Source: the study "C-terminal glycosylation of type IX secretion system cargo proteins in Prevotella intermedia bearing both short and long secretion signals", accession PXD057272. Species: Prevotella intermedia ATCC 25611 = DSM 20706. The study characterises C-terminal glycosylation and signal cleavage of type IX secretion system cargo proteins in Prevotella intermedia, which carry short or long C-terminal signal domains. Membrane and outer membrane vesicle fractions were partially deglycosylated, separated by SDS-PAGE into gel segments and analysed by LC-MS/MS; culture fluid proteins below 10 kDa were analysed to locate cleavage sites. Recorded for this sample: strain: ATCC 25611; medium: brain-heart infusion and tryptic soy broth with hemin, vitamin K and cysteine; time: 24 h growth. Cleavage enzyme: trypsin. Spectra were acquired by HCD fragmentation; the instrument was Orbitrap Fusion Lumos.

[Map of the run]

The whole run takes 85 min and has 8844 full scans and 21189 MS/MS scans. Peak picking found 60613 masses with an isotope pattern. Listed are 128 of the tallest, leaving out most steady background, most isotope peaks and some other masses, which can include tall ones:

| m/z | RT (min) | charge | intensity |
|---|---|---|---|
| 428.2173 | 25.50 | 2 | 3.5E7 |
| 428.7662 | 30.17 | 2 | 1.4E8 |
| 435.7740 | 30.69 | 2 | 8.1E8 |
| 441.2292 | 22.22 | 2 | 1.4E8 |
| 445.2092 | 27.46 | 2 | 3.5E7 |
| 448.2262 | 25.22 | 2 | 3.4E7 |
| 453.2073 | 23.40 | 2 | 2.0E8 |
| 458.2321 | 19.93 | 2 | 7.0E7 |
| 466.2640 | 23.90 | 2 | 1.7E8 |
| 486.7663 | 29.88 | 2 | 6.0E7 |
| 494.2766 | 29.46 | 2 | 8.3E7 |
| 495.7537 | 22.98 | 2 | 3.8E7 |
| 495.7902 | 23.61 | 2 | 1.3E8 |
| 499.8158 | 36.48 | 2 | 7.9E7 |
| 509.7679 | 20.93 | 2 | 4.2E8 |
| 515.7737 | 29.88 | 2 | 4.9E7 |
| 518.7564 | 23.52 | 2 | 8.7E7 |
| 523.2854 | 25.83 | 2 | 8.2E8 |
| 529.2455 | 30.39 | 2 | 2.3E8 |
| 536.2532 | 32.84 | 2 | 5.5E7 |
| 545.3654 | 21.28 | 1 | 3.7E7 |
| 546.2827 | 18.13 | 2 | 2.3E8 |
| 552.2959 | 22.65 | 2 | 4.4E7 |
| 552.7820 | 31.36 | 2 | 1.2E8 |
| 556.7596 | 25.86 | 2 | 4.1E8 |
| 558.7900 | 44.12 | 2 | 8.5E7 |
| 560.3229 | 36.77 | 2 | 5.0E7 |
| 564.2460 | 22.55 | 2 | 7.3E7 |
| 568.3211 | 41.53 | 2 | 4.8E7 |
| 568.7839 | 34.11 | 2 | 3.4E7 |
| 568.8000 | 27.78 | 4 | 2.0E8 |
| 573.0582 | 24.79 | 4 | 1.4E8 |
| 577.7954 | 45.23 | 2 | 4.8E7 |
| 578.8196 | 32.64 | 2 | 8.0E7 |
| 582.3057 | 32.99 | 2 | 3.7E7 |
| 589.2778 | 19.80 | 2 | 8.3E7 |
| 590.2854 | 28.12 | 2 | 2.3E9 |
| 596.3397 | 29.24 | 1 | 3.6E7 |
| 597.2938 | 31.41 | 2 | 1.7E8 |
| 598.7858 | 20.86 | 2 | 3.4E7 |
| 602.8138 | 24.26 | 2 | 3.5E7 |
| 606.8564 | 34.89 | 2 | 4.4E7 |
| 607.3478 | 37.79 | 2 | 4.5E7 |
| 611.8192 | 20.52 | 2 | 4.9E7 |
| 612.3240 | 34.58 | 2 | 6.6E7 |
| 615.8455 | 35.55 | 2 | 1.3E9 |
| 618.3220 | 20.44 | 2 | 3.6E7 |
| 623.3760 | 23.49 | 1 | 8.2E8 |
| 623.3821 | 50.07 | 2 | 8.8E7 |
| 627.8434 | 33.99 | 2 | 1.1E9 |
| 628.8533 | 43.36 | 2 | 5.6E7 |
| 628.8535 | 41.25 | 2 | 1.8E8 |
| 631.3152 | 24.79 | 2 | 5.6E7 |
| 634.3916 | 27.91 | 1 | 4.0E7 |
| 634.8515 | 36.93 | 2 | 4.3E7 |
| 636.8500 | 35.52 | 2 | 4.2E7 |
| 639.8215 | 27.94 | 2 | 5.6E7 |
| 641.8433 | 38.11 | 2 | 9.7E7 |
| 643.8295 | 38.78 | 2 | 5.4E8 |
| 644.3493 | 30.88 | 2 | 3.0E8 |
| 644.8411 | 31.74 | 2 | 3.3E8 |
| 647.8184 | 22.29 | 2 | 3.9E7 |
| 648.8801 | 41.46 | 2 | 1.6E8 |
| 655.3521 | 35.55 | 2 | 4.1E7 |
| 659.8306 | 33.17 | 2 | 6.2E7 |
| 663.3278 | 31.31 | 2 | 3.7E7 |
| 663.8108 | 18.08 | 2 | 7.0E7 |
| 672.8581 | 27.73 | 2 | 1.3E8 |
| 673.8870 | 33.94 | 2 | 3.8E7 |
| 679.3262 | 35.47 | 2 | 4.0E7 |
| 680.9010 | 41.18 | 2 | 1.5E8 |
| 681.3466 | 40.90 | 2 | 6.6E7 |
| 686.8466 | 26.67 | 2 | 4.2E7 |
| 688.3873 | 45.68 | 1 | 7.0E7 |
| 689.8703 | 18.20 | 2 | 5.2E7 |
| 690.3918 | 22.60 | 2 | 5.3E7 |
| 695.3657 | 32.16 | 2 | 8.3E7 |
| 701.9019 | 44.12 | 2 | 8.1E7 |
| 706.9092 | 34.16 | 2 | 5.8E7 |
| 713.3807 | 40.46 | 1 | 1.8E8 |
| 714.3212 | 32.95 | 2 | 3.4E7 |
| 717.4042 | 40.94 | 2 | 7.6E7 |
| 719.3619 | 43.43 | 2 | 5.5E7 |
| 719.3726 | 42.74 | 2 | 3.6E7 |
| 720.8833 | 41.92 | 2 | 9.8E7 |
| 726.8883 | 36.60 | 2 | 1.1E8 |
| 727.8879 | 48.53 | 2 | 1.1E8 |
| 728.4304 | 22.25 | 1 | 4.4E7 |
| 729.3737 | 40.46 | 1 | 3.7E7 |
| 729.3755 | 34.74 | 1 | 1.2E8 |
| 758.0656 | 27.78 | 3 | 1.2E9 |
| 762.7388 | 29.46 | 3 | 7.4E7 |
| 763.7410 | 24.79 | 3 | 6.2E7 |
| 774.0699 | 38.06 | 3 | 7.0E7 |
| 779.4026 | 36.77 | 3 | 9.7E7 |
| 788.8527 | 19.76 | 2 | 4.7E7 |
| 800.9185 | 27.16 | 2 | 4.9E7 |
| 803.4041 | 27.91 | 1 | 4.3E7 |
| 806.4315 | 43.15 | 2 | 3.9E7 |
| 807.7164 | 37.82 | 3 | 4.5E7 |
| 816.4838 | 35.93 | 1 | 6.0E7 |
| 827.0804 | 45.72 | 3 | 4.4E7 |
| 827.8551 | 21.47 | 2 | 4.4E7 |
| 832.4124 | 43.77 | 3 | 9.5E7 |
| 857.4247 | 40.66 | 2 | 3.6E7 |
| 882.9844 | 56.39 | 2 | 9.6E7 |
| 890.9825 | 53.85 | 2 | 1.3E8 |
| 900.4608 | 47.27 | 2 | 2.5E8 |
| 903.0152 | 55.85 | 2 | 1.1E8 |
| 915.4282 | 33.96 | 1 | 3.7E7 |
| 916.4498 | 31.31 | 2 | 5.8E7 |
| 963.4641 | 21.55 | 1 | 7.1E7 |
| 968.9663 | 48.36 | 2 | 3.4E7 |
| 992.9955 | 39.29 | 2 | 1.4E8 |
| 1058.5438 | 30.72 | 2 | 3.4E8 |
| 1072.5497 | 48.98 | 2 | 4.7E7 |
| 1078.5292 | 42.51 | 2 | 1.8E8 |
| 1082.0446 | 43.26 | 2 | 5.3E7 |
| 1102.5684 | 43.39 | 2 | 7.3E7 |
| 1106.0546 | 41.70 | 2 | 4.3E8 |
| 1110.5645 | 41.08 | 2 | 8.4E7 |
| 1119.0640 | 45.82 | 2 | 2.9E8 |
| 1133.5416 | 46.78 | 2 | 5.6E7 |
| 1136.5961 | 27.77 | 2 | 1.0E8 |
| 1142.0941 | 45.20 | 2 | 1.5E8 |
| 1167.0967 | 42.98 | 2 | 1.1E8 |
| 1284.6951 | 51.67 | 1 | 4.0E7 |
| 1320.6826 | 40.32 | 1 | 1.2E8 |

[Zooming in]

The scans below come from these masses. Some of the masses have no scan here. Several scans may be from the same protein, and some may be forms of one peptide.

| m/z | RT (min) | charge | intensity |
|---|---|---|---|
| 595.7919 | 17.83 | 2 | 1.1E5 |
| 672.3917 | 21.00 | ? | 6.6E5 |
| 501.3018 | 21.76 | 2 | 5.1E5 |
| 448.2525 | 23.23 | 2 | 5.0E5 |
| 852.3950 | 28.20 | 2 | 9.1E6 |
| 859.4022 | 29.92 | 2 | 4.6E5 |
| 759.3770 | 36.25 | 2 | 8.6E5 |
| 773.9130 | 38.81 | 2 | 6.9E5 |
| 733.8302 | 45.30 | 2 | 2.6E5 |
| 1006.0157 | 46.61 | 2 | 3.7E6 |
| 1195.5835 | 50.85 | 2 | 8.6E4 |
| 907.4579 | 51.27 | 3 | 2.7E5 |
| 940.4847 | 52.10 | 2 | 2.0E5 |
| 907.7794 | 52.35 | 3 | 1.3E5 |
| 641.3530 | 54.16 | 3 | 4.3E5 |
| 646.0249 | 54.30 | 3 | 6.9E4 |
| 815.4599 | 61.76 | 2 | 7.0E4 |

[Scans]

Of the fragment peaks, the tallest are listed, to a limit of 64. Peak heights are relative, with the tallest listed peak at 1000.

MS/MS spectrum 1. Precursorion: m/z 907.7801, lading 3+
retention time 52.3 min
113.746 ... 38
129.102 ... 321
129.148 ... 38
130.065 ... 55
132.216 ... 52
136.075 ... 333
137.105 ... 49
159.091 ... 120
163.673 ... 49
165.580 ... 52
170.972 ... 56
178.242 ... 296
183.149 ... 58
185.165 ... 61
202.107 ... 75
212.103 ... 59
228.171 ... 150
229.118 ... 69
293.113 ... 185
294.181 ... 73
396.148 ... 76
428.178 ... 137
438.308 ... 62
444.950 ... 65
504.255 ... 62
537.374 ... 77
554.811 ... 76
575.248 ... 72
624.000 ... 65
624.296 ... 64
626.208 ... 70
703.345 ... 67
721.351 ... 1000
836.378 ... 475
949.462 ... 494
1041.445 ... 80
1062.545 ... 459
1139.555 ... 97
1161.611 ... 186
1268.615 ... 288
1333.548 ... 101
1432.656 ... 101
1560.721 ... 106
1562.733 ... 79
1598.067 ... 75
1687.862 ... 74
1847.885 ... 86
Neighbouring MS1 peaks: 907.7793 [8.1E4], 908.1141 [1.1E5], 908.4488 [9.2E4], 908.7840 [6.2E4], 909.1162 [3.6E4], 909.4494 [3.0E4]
Identified fragments: y2 +FK 294.181, y5 +NSE 624.296, y6 +P 721.351, y7 +D 836.378, y8 +L 949.462, y9 +L 1062.545, y10 +V 1161.611, b2 +VK 228.171, b4 +PL 438.308, b5 +V 537.374, b11 1268.615, b13 +YE 1560.721, y1-H2O 129.102, y6-H2O 703.345, PN internal 212.103, EV internal 229.118, EY internal 293.113, PNSE internal 428.178, PNSEF internal 575.248, imm. Y 136.075, imm. W 159.091
Candidates:
* VKPLVDEN[+0.9840]GWEYEVLLDPNSEFK: strong
From: TlpA family protein disulfide reductase (CTM46_02785, A0A1P8JI97)

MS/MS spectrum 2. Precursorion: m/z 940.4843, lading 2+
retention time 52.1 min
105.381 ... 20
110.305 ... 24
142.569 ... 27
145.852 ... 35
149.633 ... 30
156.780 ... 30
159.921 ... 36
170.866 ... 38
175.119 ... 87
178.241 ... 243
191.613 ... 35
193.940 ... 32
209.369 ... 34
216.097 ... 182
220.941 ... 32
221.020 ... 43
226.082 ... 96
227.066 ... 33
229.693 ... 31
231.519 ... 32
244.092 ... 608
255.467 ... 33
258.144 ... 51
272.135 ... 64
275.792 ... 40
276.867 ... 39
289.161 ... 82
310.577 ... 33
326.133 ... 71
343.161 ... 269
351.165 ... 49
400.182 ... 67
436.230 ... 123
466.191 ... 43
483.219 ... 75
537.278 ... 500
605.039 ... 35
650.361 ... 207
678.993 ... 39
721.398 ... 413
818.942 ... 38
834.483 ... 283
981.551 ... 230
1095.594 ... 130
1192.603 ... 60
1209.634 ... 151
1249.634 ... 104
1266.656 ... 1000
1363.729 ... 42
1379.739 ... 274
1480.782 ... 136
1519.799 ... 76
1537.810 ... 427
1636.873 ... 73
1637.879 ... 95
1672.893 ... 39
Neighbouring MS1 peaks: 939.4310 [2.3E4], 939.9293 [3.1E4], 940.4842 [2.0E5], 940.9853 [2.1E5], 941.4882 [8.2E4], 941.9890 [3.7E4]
Identified fragments: y1 +R 175.119, y2 +N 289.161, y3 +F 436.230, y4 +T 537.278, y5 +I 650.361, y6 +A 721.398, y7 +L 834.483, y8 +F 981.551, y9 +N 1095.594, y10 +N 1209.634, y11 +G 1266.656, y12 +L 1379.739, y13 +T 1480.782, y14 +G 1537.810, y15 +V 1636.873, y15++ 818.942, b2 +NE 244.092, b3 +V 343.161, b4 +G 400.182, y2-NH3 272.135, y10-NH3 1192.603, y11-NH3 1249.634, y14-H2O 1519.799, b2-H2O 226.082, b2-NH3 227.066, b3-NH3 326.133, b5-H2O 483.219, a2 216.097, VGT internal 258.144, y15 isotope 1637.879
Candidates:
* NEVGTLGNNFLAITFNR: very strong
From: Uncharacterized protein (D2S45_03140, A0A424ZAH1)

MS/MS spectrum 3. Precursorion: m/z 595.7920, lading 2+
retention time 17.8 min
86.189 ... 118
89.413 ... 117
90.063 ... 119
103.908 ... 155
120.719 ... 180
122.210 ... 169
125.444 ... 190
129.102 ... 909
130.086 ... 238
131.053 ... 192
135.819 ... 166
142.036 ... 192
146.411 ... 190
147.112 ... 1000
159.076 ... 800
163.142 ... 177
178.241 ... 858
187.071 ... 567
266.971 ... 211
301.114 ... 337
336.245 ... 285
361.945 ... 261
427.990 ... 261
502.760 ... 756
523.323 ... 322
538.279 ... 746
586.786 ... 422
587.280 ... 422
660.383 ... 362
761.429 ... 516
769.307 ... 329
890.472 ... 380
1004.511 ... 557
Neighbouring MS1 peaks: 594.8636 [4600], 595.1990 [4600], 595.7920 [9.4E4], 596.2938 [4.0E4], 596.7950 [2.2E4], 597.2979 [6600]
Identified fragments: y1 +K 147.112, y4 +TFK 523.323, y5 +H 660.383, y6 +T 761.429, y7 +E 890.472, y8 +N 1004.511, y8++ 502.760, y9++ +A 538.279, b2 +N[+0.9840]A 187.071, b3 +N 301.114, b7 769.307, y1-H2O 129.102, y1-NH3 130.086, a2 159.076, precursor-H2O++ 586.786, precursor-NH3++ 587.280
Candidates:
* N[+0.9840]ANETHTFKK: very strong
From: Peptidase M16 (CTM53_08015, A0AAJ3RTL3)

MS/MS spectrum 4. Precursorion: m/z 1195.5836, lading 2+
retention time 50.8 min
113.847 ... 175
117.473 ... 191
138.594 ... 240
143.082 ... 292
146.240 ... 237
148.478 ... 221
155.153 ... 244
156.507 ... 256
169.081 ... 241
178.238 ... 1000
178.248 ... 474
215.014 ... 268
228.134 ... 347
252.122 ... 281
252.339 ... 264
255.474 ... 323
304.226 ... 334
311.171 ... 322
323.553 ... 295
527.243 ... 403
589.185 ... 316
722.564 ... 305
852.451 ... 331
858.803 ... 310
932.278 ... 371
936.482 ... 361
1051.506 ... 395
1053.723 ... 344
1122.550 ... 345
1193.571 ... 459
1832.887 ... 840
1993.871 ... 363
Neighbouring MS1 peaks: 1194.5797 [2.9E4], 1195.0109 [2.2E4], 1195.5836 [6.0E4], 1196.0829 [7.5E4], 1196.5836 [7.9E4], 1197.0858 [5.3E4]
Identified fragments: y9 936.482, y10 +D 1051.506, y11 +A 1122.550, y12 +A 1193.571, y19 1832.887, APAA internal 311.171, PAAATD internal 527.243
Candidates:
* VMAQGAPAAATDLAADFANGELTGK: weak
From: Uncharacterized protein (D2S45_03140, A0A424ZAH1), if the peptide is right

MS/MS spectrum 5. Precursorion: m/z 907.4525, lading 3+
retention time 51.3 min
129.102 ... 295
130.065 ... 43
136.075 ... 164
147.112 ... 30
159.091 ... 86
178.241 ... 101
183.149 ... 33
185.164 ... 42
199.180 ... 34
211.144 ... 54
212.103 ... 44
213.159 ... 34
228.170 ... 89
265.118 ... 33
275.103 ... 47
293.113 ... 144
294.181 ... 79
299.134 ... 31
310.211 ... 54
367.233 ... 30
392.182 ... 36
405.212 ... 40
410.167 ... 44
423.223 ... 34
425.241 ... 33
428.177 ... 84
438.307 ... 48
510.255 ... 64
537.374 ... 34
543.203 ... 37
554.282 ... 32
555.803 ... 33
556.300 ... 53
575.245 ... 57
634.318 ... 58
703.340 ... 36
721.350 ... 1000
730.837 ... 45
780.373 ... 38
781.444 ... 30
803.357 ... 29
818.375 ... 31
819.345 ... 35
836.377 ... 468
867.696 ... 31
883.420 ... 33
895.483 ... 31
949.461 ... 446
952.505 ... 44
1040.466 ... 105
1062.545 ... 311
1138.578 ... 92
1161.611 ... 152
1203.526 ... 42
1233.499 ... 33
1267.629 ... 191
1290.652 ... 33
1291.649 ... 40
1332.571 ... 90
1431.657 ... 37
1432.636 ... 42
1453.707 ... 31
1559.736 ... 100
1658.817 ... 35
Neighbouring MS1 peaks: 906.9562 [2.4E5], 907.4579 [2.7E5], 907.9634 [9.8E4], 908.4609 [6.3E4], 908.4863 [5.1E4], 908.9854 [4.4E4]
Against scan 1, this peptide measures about 0.98 Da lighter. Shared peaks include that scan's b4, b5, y2, y6, y7, y8, y9 and y10. Shifted by that mass: scan 1's b11 to 1267.629, b13 to 1559.736.
Identified fragments: y1 +K 147.112, y2 +F 294.181, y3 +E 423.223, y4 +S 510.255, y6 +PN 721.350, y7 +D 836.377, y8 +L 949.461, y9 +L 1062.545, y10 +V 1161.611, y11 +E 1290.652, y12 +Y 1453.707, b2 +VK 228.170, b4 +PL 438.307, b5 +V 537.374, b7 +DE 781.444, b8 +N 895.483, b9 +G 952.505, b10 +W 1138.578, b11 +E 1267.629, b11++ 634.318, b13 +YE 1559.736, b13++ 780.373, y1-H2O 129.102, y3-H2O 405.212, y6-H2O 703.340, y7-NH3 819.345, b2-NH3 211.144, LV-CO internal 185.164, PN internal 212.103, LV internal 213.159, EY-CO internal 265.118, EY-H2O internal 275.103, EY internal 293.113, PNS internal 299.134, PLV internal 310.211, YEV internal 392.182, PLVD internal 425.241, PNSE internal 428.177, PLVDE internal 554.282, PNSEF internal 575.245, imm. Y 136.075, imm. W 159.091, y11 isotope 1291.649
Candidates:
* VKPLVDENGWEYEVLLDPNSEFK: very strong
From: TlpA family protein disulfide reductase (CTM46_02785, A0A1P8JI97)

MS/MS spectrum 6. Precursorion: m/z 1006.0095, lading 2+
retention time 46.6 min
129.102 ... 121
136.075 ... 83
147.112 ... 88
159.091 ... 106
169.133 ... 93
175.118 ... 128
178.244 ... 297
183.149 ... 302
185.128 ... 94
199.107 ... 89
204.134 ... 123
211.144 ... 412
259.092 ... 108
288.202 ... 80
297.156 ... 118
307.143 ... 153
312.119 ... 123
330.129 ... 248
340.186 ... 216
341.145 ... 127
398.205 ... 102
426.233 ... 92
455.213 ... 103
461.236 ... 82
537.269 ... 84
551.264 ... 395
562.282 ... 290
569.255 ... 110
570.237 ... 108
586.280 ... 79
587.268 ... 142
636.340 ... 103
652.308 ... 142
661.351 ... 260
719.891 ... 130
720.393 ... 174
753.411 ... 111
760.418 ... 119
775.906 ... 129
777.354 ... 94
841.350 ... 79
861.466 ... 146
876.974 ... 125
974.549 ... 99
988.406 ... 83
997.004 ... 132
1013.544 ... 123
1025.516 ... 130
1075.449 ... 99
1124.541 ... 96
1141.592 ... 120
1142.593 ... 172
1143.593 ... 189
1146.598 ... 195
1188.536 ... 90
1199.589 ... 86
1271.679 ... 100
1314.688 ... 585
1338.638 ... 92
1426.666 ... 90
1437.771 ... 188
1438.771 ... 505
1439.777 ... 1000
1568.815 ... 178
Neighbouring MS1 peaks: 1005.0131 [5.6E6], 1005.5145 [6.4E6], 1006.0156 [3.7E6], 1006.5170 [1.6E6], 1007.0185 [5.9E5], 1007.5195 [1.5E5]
Identified fragments: none made
Candidates: none found

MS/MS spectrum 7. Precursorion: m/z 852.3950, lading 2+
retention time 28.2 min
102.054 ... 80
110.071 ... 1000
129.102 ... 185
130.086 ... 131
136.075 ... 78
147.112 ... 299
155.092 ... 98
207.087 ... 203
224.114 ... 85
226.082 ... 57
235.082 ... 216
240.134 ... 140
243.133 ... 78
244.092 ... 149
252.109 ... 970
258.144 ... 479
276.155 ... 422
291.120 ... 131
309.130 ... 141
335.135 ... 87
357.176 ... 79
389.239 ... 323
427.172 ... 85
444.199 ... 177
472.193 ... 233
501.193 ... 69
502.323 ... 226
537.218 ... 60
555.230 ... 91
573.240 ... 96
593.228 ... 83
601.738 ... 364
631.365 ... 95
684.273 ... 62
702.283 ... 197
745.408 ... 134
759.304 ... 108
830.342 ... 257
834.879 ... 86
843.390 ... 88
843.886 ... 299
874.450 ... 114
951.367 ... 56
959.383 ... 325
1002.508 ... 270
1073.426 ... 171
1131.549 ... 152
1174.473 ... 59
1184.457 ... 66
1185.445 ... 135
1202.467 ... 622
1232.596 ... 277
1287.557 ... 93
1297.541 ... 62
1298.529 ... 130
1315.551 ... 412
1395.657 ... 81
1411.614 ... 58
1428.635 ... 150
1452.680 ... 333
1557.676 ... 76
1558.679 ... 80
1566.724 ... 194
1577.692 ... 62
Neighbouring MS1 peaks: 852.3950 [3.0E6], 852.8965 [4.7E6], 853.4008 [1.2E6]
Identified fragments: y1 +K 147.112, y2 +E 276.155, y3 +I 389.239, y4 +L 502.323, y5 +E 631.365, y6 +N 745.408, y7 +E 874.450, y9 +GA 1002.508, y10 +E 1131.549, y11 +T 1232.596, y12 +Y 1395.657, y13 +G 1452.680, y14 +N 1566.724, b2 +HN 252.109, b3 +G 309.130, b4 +Y 472.193, b5 +T 573.240, b6 +E 702.283, b7 +G 759.304, b8 +A 830.342, b9 +E 959.383, b10 +N 1073.426, b10++ 537.218, b11 +E 1202.467, b11++ 601.738, b12 +L 1315.551, b13 +I 1428.635, b14 +E 1557.676, y1-H2O 129.102, y1-NH3 130.086, y2-H2O 258.144, b2-NH3 235.082, b3-H2O 291.120, b5-H2O 555.230, b6-H2O 684.273, b11-H2O 1184.457, b11-NH3 1185.445, b11-NH3++ 593.228, b12-H2O 1297.541, b12-NH3 1298.529, b13-NH3 1411.614, a2 224.114, a4 444.199, a11 1174.473, a12 1287.557, precursor-H2O++ 843.390, precursor-NH3++ 843.886, EN-H2O internal 226.082, EL internal 243.133, EN internal 244.092, NGY internal 335.135, NEL internal 357.176, imm. E 102.054, imm. H 110.071, imm. Y 136.075, b14 isotope 1558.679
Candidates:
* HNGYTEGAENELIEK: very strong
From: TlpA family protein disulfide reductase (CTM46_02785, A0A1P8JI97)

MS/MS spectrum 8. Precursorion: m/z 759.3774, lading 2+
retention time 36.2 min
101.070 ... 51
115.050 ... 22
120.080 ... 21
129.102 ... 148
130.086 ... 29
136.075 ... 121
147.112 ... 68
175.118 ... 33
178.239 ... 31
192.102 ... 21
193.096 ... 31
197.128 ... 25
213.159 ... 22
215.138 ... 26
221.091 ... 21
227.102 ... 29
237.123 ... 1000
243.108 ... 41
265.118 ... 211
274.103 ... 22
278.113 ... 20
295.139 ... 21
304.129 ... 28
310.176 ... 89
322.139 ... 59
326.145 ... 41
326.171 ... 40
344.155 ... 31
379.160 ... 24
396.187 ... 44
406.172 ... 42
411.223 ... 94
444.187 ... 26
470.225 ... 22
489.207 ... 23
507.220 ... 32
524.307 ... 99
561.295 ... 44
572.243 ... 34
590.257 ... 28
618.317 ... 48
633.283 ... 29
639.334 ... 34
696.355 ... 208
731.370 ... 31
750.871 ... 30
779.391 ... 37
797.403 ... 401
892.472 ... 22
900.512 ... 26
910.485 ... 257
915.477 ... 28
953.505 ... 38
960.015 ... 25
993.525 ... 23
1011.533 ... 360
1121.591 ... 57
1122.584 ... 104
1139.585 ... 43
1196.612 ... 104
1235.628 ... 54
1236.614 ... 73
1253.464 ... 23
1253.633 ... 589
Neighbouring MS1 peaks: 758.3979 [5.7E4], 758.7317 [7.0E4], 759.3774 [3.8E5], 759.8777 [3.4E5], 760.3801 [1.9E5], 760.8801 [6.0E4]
Identified fragments: y1 +K 147.112, y2 +Y 310.176, y3 +T 411.223, y4 +L 524.307, y5 +D 639.334, y6 +G 696.355, y7 +T 797.403, y8 +L 910.485, y9 +T 1011.533, y10 +Q 1139.585, y11 +G 1196.612, y12 +G 1253.633, b2 +TY 265.118, b3 +G 322.139, b4 +G 379.160, b5 +Q 507.220, y1-H2O 129.102, y1-NH3 130.086, y7-H2O 779.391, y8-H2O 892.472, y9-H2O 993.525, y10-H2O 1121.591, y10-H2O++ 561.295, y12-H2O 1235.628, y12-NH3 1236.614, y12-H2O++ 618.317, b3-H2O 304.129, b5-H2O 489.207, b6-H2O 590.257, a2 237.123, GG internal 115.050, YG-CO internal 193.096, TL-H2O internal 197.128, TL internal 215.138, YG internal 221.091, GGQ internal 243.108, TGD internal 274.103, YGG internal 278.113, GGQT internal 344.155, YGGQ internal 406.172, imm. Q 101.070, imm. Y 136.075
Candidates:
* TYGGQTLTGDLTYK: very strong
From: a variant or close relative of Uncharacterized protein (D2S45_03140, A0A424ZAH1)

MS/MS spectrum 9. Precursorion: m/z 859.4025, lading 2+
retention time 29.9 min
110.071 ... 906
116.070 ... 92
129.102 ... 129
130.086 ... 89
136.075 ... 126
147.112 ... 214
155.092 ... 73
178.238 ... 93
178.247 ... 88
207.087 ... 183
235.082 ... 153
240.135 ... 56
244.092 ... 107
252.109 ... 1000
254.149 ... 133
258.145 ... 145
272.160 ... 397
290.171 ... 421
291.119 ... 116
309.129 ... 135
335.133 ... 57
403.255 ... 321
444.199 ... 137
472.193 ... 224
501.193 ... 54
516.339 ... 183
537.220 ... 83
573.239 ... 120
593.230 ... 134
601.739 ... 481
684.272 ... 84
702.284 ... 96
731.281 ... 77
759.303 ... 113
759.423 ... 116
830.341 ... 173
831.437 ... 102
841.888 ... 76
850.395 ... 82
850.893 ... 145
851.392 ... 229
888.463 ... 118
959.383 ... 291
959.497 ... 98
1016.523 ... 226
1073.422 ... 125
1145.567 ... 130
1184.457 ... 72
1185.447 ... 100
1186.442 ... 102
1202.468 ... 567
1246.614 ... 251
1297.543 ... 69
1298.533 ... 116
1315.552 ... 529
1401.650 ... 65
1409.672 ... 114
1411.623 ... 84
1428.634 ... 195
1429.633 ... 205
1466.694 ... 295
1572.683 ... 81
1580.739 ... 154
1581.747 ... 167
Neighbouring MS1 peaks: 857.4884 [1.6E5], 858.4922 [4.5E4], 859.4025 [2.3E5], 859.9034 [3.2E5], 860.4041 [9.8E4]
Compared with scan 7, this peptide measures about 14.02 Da heavier. The peaks in common include scan 7's b9, b10, b10++, b11, b11++, b12, b13 and y1. Moved by the same mass: that scan's y2 to 290.171, y3 to 403.255, y4 to 516.339, y6 to 759.423, y7 to 888.463.
Identified fragments: y1 +K 147.112, y2 +E[+14.0157] 290.171, y3 +I 403.255, y4 +L 516.339, y6 +NE 759.423, y7 +E 888.463, y8 +A 959.497, y9 +G 1016.523, y10 +E 1145.567, y11 +T 1246.614, y12 +Y 1409.672, y13 +G 1466.694, y14 +N 1580.739, b2 +HN 252.109, b3 +G 309.129, b4 +Y 472.193, b5 +T 573.239, b6 +E 702.284, b7 +G 759.303, b8 +A 830.341, b9 +E 959.383, b10 +N 1073.422, b10++ 537.220, b11 +E 1202.468, b11++ 601.739, b12 +L 1315.552, b13 +I 1428.634, y1-H2O 129.102, y1-NH3 130.086, y2-H2O 272.160, b2-NH3 235.082, b3-H2O 291.119, b6-H2O 684.272, b11-H2O 1184.457, b11-NH3 1185.447, b11-NH3++ 593.230, b12-H2O 1297.543, b12-NH3 1298.533, a4 444.199, precursor-H2O++ 850.395, precursor-NH3++ 850.893, EN internal 244.092, NGY internal 335.133, imm. H 110.071, imm. Y 136.075, precursor-NH3++ isotope 851.392, b11-NH3 isotope 1186.442, b13 isotope 1429.633, y14 isotope 1581.747
Candidates:
* HNGYTEGAENELIE[+14.0157]K: strong
From: TlpA family protein disulfide reductase (CTM46_02785, A0A1P8JI97)

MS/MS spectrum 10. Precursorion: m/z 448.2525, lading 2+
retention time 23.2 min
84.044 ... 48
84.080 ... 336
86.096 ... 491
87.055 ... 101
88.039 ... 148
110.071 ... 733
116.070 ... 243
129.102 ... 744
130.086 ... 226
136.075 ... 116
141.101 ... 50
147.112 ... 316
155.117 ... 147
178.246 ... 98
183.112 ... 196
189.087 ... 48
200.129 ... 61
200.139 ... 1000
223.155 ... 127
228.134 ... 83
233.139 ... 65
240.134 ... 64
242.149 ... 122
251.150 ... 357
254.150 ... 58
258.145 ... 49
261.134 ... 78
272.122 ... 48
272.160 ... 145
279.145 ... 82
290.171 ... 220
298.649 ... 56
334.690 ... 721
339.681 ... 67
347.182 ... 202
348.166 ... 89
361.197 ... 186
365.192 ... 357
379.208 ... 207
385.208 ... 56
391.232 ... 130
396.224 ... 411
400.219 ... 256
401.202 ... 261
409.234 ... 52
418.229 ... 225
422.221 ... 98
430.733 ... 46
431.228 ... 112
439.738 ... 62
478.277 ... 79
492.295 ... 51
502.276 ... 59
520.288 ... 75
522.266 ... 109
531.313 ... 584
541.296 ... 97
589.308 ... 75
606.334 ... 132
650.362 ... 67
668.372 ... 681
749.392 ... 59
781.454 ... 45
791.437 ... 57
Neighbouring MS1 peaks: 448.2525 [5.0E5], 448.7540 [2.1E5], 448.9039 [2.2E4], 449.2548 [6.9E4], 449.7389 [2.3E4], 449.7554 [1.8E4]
Identified fragments: y1 +K 147.112, y2 +E[+14.0157] 290.171, y3 +Q 418.229, y4 +L 531.313, y5 +H 668.372, y5++ 334.690, y6 +L 781.454, y6++ 391.232, b2 +NL 228.134, b3 +H 365.192, b4 +L 478.277, b5 +Q 606.334, b6 +E[+14.0157] 749.392, y1-H2O 129.102, y1-NH3 130.086, y2-H2O 272.160, y3-H2O 400.219, y3-NH3 401.202, y5-H2O 650.362, b3-H2O 347.182, b3-NH3 348.166, b5-NH3 589.308, a1 87.055, a2 200.139, precursor-NH3++ 439.738, LH-CO internal 223.155, LQ internal 242.149, LH internal 251.150, QE[+14.0157] internal 272.122, HLQ internal 379.208, LQE[+14.0157] internal 385.208, LHLQ internal 492.295, HLQE[+14.0157] internal 522.266, imm. Q-NH3 84.044, imm. K-NH3 84.080, imm. L/I 86.096, imm. H 110.071
Candidates:
* NLHLQE[+14.0157]K: strong
From: 3-methyl-2-oxobutanoate dehydrogenase subunit VorB (CTI16_05380, A0AAJ3RJT0)

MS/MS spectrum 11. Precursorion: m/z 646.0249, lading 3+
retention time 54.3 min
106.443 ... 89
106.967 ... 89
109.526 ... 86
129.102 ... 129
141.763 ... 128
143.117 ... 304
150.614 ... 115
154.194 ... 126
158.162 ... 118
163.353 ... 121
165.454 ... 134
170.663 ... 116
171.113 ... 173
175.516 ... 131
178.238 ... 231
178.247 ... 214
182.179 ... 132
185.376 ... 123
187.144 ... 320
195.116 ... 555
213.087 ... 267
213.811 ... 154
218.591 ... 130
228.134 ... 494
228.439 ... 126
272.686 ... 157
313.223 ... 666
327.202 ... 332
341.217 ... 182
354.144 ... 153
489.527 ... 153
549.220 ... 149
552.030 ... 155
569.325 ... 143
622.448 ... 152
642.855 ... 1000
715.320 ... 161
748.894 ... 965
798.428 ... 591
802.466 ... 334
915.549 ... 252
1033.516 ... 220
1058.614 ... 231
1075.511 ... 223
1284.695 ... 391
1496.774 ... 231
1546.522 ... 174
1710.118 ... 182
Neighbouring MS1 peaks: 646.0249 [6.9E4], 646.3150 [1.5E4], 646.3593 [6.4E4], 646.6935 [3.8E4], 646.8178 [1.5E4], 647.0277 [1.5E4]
Identified fragments: y7 802.466, y8 +I 915.549, y9 +E[+14.0157] 1058.614, y11 +PE 1284.695, y11++ 642.855, y13 +PD 1496.774, y13++ 748.894, y14++ +V 798.428, b2 +LG 171.113, b3 +G 228.134, b4 +I 341.217, y1-H2O 129.102, a2 143.117, a4 313.223, PD internal 213.087, GGIV internal 327.202
Candidates:
* LGGIVPDPEE[+14.0157]IVEALKDK: very weak
From: 3-methyl-2-oxobutanoate dehydrogenase subunit VorB (CTI16_05380, A0AAJ3RJT0), if the peptide is right

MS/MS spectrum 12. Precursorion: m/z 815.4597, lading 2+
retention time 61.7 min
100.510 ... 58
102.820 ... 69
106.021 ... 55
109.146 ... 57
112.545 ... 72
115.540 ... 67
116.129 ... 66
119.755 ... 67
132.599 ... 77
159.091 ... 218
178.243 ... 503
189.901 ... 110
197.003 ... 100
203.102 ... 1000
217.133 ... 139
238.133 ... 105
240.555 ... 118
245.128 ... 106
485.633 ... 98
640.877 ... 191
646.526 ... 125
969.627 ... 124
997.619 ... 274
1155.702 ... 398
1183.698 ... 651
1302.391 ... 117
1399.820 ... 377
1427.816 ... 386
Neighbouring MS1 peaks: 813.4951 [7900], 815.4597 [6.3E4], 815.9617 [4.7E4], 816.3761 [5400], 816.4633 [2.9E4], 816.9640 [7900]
Identified fragments: y2 +PS 203.102, b9 997.619, b10 +W 1183.698, b11++ +P 640.877, b12 +F 1427.816, a9 969.627, a10 1155.702, a12 1399.820, PF-CO internal 217.133, PF internal 245.128, imm. W 159.091
Candidates:
* VGLFRPITLWPFPS: strong
From: 3-methyl-2-oxobutanoate dehydrogenase subunit VorB (CTI16_05380, A0AAJ3RJT0)

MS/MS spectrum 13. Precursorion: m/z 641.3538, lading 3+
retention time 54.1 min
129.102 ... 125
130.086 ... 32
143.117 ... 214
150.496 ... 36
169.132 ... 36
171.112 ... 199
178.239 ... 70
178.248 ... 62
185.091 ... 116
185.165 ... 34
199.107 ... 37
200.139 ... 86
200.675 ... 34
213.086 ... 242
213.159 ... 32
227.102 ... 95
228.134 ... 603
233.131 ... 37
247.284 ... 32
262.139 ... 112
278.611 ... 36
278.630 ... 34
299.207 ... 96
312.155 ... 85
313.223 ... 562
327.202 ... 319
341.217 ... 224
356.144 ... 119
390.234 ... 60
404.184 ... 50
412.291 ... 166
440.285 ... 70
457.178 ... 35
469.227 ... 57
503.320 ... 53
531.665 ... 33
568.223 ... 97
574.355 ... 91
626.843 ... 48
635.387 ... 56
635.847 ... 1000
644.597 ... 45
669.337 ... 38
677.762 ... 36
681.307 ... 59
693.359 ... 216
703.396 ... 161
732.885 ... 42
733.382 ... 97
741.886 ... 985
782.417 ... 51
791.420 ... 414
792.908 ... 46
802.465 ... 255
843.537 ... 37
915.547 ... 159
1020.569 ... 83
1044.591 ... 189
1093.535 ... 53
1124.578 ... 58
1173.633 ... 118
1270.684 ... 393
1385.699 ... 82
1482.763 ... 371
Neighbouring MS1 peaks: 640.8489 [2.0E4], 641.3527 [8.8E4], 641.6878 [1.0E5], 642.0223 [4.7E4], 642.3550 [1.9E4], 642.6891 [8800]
Identified fragments: y2 +DK 262.139, y3 +K 390.234, y4 +L 503.320, y5 +A 574.355, y6 +E 703.396, y7 +V 802.465, y8 +I 915.547, y9 +E 1044.591, y10 +E 1173.633, y11 +P 1270.684, y11++ 635.847, y12 +D 1385.699, y12++ 693.359, y13 +P 1482.763, y13++ 741.886, y14++ +V 791.420, b2 +LG 171.112, b3 +G 228.134, b4 +I 341.217, b5 +V 440.285, y1-H2O 129.102, y1-NH3 130.086, y11-H2O++ 626.843, y13-H2O++ 732.885, y14-H2O++ 782.417, a2 143.117, a3 200.139, a4 313.223, a5 412.291, PD-CO internal 185.091, IV-CO internal 185.165, PE-CO internal 199.107, PD internal 213.086, IV internal 213.159, PE internal 227.102, VPD internal 312.155, GGIV internal 327.202, PEE internal 356.144, PEEI internal 469.227, PDPEE internal 568.223, PDPEEI internal 681.307
Candidates:
* LGGIVPDPEEIVEALKDK: very strong
From: 3-methyl-2-oxobutanoate dehydrogenase subunit VorB (CTI16_05380, A0AAJ3RJT0)

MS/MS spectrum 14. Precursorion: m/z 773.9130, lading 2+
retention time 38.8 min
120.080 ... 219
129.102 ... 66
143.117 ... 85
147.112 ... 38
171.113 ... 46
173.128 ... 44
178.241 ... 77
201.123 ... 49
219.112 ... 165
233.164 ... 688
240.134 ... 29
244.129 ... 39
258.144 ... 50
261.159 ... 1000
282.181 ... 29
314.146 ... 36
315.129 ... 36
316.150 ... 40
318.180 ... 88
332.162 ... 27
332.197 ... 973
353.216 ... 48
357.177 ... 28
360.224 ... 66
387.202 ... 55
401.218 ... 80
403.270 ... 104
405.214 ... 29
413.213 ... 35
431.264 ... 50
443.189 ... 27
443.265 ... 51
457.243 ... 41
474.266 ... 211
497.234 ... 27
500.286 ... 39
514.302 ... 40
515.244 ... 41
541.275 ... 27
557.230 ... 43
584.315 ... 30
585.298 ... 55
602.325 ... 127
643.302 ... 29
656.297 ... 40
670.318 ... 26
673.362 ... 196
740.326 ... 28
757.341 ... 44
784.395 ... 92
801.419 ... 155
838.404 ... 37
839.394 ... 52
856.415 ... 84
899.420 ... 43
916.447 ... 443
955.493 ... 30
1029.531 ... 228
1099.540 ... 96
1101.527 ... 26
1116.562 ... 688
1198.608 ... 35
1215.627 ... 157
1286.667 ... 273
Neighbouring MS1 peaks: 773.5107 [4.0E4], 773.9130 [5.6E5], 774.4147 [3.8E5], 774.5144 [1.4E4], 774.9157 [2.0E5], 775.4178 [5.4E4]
Identified fragments: y1 +K 147.112, y3 +VN 360.224, y4 +N 474.266, y5 +Q 602.325, y6 +A 673.362, y7 +Q 801.419, y7++ 401.218, y8 +D 916.447, y9 +I 1029.531, y10 +S 1116.562, y11 +V 1215.627, b2 +IF 261.159, b3 +A 332.197, b4 +V 431.264, b12 1286.667, y1-H2O 129.102, y2-NH3 244.129, y4-NH3 457.243, y5-NH3 585.298, y7-NH3 784.395, y8-NH3 899.420, y10-NH3 1099.540, y11-NH3 1198.608, b5-H2O 500.286, a2 233.164, a4 403.270, AV-CO internal 143.117, AV internal 171.113, SI-CO internal 173.128, SI internal 201.123, FA internal 219.112, AVS-H2O internal 240.134, AVS internal 258.144, AQN internal 314.146, DQA internal 315.129, SID internal 316.150, FAV internal 318.180, IDQ internal 357.177, FAVS internal 405.214, AQNV internal 413.213, DQAQ internal 443.189, imm. F 120.080
Candidates:
* IFAVSIDQAQNVNK: very strong
From: TlpA family protein disulfide reductase (CTM46_02785, A0A1P8JI97)

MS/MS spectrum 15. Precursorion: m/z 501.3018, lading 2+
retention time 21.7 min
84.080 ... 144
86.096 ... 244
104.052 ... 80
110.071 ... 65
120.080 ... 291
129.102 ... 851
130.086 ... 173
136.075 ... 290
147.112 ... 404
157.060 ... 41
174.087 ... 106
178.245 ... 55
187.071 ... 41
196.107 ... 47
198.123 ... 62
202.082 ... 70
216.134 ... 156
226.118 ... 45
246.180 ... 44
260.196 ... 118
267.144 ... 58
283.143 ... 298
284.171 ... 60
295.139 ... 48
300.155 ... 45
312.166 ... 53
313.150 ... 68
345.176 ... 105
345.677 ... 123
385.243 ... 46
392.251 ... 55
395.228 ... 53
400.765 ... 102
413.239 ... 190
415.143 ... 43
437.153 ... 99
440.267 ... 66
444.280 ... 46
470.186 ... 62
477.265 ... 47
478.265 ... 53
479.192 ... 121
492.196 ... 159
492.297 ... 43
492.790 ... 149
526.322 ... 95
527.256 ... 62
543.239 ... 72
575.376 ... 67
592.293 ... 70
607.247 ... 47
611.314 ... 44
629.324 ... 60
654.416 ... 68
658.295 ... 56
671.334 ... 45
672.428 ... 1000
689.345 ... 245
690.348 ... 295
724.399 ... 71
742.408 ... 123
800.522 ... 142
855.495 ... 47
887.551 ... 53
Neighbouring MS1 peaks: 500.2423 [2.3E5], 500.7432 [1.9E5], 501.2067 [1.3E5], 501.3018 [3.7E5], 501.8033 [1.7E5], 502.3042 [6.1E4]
Identified fragments: y1 +K 147.112, y2 +I 260.196, y5 +TTL 575.376, y6 +P 672.428, y7 +K 800.522, y7++ 400.765, y8 +S 887.551, y8++ 444.280, b2 +NS 202.082, b6 629.324, b7 +L 742.408, b8 +I 855.495, y1-H2O 129.102, y1-NH3 130.086, y6-H2O 654.416, y7-NH3++ 392.251, b3-H2O 312.166, b3-NH3 313.150, b6-H2O 611.314, b7-H2O 724.399, a2 174.087, precursor-H2O++ 492.297, precursor-NH3++ 492.790, SK-H2O internal 198.123, SK internal 216.134, PTT internal 300.155, PTTL internal 413.239, PTTLI internal 526.322, imm. K-NH3 84.080, imm. L/I 86.096
Candidates:
* NSKPTTLIK: very strong
From: Peptidase M16 (CTM53_08015, A0AAJ3RTL3)

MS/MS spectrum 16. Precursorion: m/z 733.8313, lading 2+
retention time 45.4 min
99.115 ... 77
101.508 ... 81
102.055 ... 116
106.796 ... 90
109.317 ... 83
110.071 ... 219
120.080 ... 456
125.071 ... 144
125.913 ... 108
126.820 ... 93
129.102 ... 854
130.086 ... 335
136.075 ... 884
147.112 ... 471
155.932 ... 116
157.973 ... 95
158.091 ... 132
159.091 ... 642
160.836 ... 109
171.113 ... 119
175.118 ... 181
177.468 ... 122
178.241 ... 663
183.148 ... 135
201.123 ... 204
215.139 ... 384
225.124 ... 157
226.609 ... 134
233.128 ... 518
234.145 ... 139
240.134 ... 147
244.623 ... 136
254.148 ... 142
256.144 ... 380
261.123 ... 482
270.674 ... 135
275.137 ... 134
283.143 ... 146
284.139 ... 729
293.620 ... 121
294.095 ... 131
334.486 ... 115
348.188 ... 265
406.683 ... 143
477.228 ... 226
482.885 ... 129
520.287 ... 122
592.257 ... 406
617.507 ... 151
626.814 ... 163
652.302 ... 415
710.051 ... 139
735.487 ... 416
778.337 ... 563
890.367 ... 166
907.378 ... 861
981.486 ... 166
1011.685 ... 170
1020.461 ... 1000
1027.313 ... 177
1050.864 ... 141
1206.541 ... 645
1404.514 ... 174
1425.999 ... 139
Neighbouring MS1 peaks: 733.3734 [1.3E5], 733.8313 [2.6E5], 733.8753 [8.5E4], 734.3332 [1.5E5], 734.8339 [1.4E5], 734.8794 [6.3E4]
Identified fragments: y1 +K 147.112, y2 +S 234.145, y3 +N 348.188, y4 +E 477.228, y5 +D 592.257, y6 +W 778.337, y7 +E 907.378, y8 +I 1020.461, y9 +W 1206.541, y10++ +P 652.302, b2 +YP 261.123, y1-H2O 129.102, y1-NH3 130.086, a2 233.128, PW-CO internal 256.144, PW internal 284.139, imm. E 102.055, imm. Y 136.075, imm. W 159.091
Candidates:
* YPWIEWDENSK: very strong
From: Small ribosomal subunit protein uS4 (rpsD, A0A0H5BM77)

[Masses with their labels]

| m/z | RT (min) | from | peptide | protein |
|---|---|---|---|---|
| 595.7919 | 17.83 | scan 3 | N[+0.9840]ANETHTFKK | Peptidase M16 (A0AAJ3RTL3) |
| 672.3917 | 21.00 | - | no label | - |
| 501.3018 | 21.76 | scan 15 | NSKPTTLIK | Peptidase M16 (A0AAJ3RTL3) |
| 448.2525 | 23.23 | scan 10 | NLHLQE[+14.0157]K | 3-methyl-2-oxobutanoate dehydrogenase subunit VorB (A0AAJ3RJT0) |
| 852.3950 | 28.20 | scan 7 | HNGYTEGAENELIEK | TlpA family protein disulfide reductase (A0A1P8JI97) |
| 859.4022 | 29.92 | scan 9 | HNGYTEGAENELIE[+14.0157]K | TlpA family protein disulfide reductase (A0A1P8JI97) |
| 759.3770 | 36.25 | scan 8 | TYGGQTLTGDLTYK | a variant or close relative of Uncharacterized protein (A0A424ZAH1) |
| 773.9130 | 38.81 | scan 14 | IFAVSIDQAQNVNK | TlpA family protein disulfide reductase (A0A1P8JI97) |
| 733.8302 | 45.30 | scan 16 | YPWIEWDENSK | rpsD |
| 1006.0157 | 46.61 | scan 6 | no label | - |
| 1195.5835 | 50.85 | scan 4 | VMAQGAPAAATDLAADFANGELTGK (uncertain) | Uncharacterized protein (A0A424ZAH1), if the peptide is right |
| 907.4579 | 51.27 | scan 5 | VKPLVDENGWEYEVLLDPNSEFK | TlpA family protein disulfide reductase (A0A1P8JI97) |
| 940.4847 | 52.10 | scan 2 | NEVGTLGNNFLAITFNR | Uncharacterized protein (A0A424ZAH1) |
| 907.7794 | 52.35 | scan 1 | VKPLVDEN[+0.9840]GWEYEVLLDPNSEFK | TlpA family protein disulfide reductase (A0A1P8JI97) |
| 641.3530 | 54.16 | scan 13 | LGGIVPDPEEIVEALKDK | 3-methyl-2-oxobutanoate dehydrogenase subunit VorB (A0AAJ3RJT0) |
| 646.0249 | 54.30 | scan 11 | LGGIVPDPEE[+14.0157]IVEALKDK (only a guess) | 3-methyl-2-oxobutanoate dehydrogenase subunit VorB (A0AAJ3RJT0), if the peptide is right |
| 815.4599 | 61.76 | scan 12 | VGLFRPITLWPFPS | 3-methyl-2-oxobutanoate dehydrogenase subunit VorB (A0AAJ3RJT0) |

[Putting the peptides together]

- Scans 1, 5, 7, 9 and 14: 3 peptides of TlpA family protein disulfide reductase (CTM46_02785, A0A1P8JI97). These scans cover residues 82-118 and 142-156 of its 162 residues.
- Scans 2 and 8: 2 peptides of Uncharacterized protein (D2S45_03140, A0A424ZAH1) or of its close relatives. Scan 4 may belong here too.
- Scans 3 and 15: 2 peptides of Peptidase M16 (CTM53_08015, A0AAJ3RTL3). These scans cover residues 752-761 and 822-830 of its 936 residues.
- Scans 10, 12 and 13: 3 peptides of 3-methyl-2-oxobutanoate dehydrogenase subunit VorB (CTI16_05380, A0AAJ3RJT0). These scans cover residues 232-238, 285-298 and 341-358 of its 361 residues. Scan 11 may belong here too.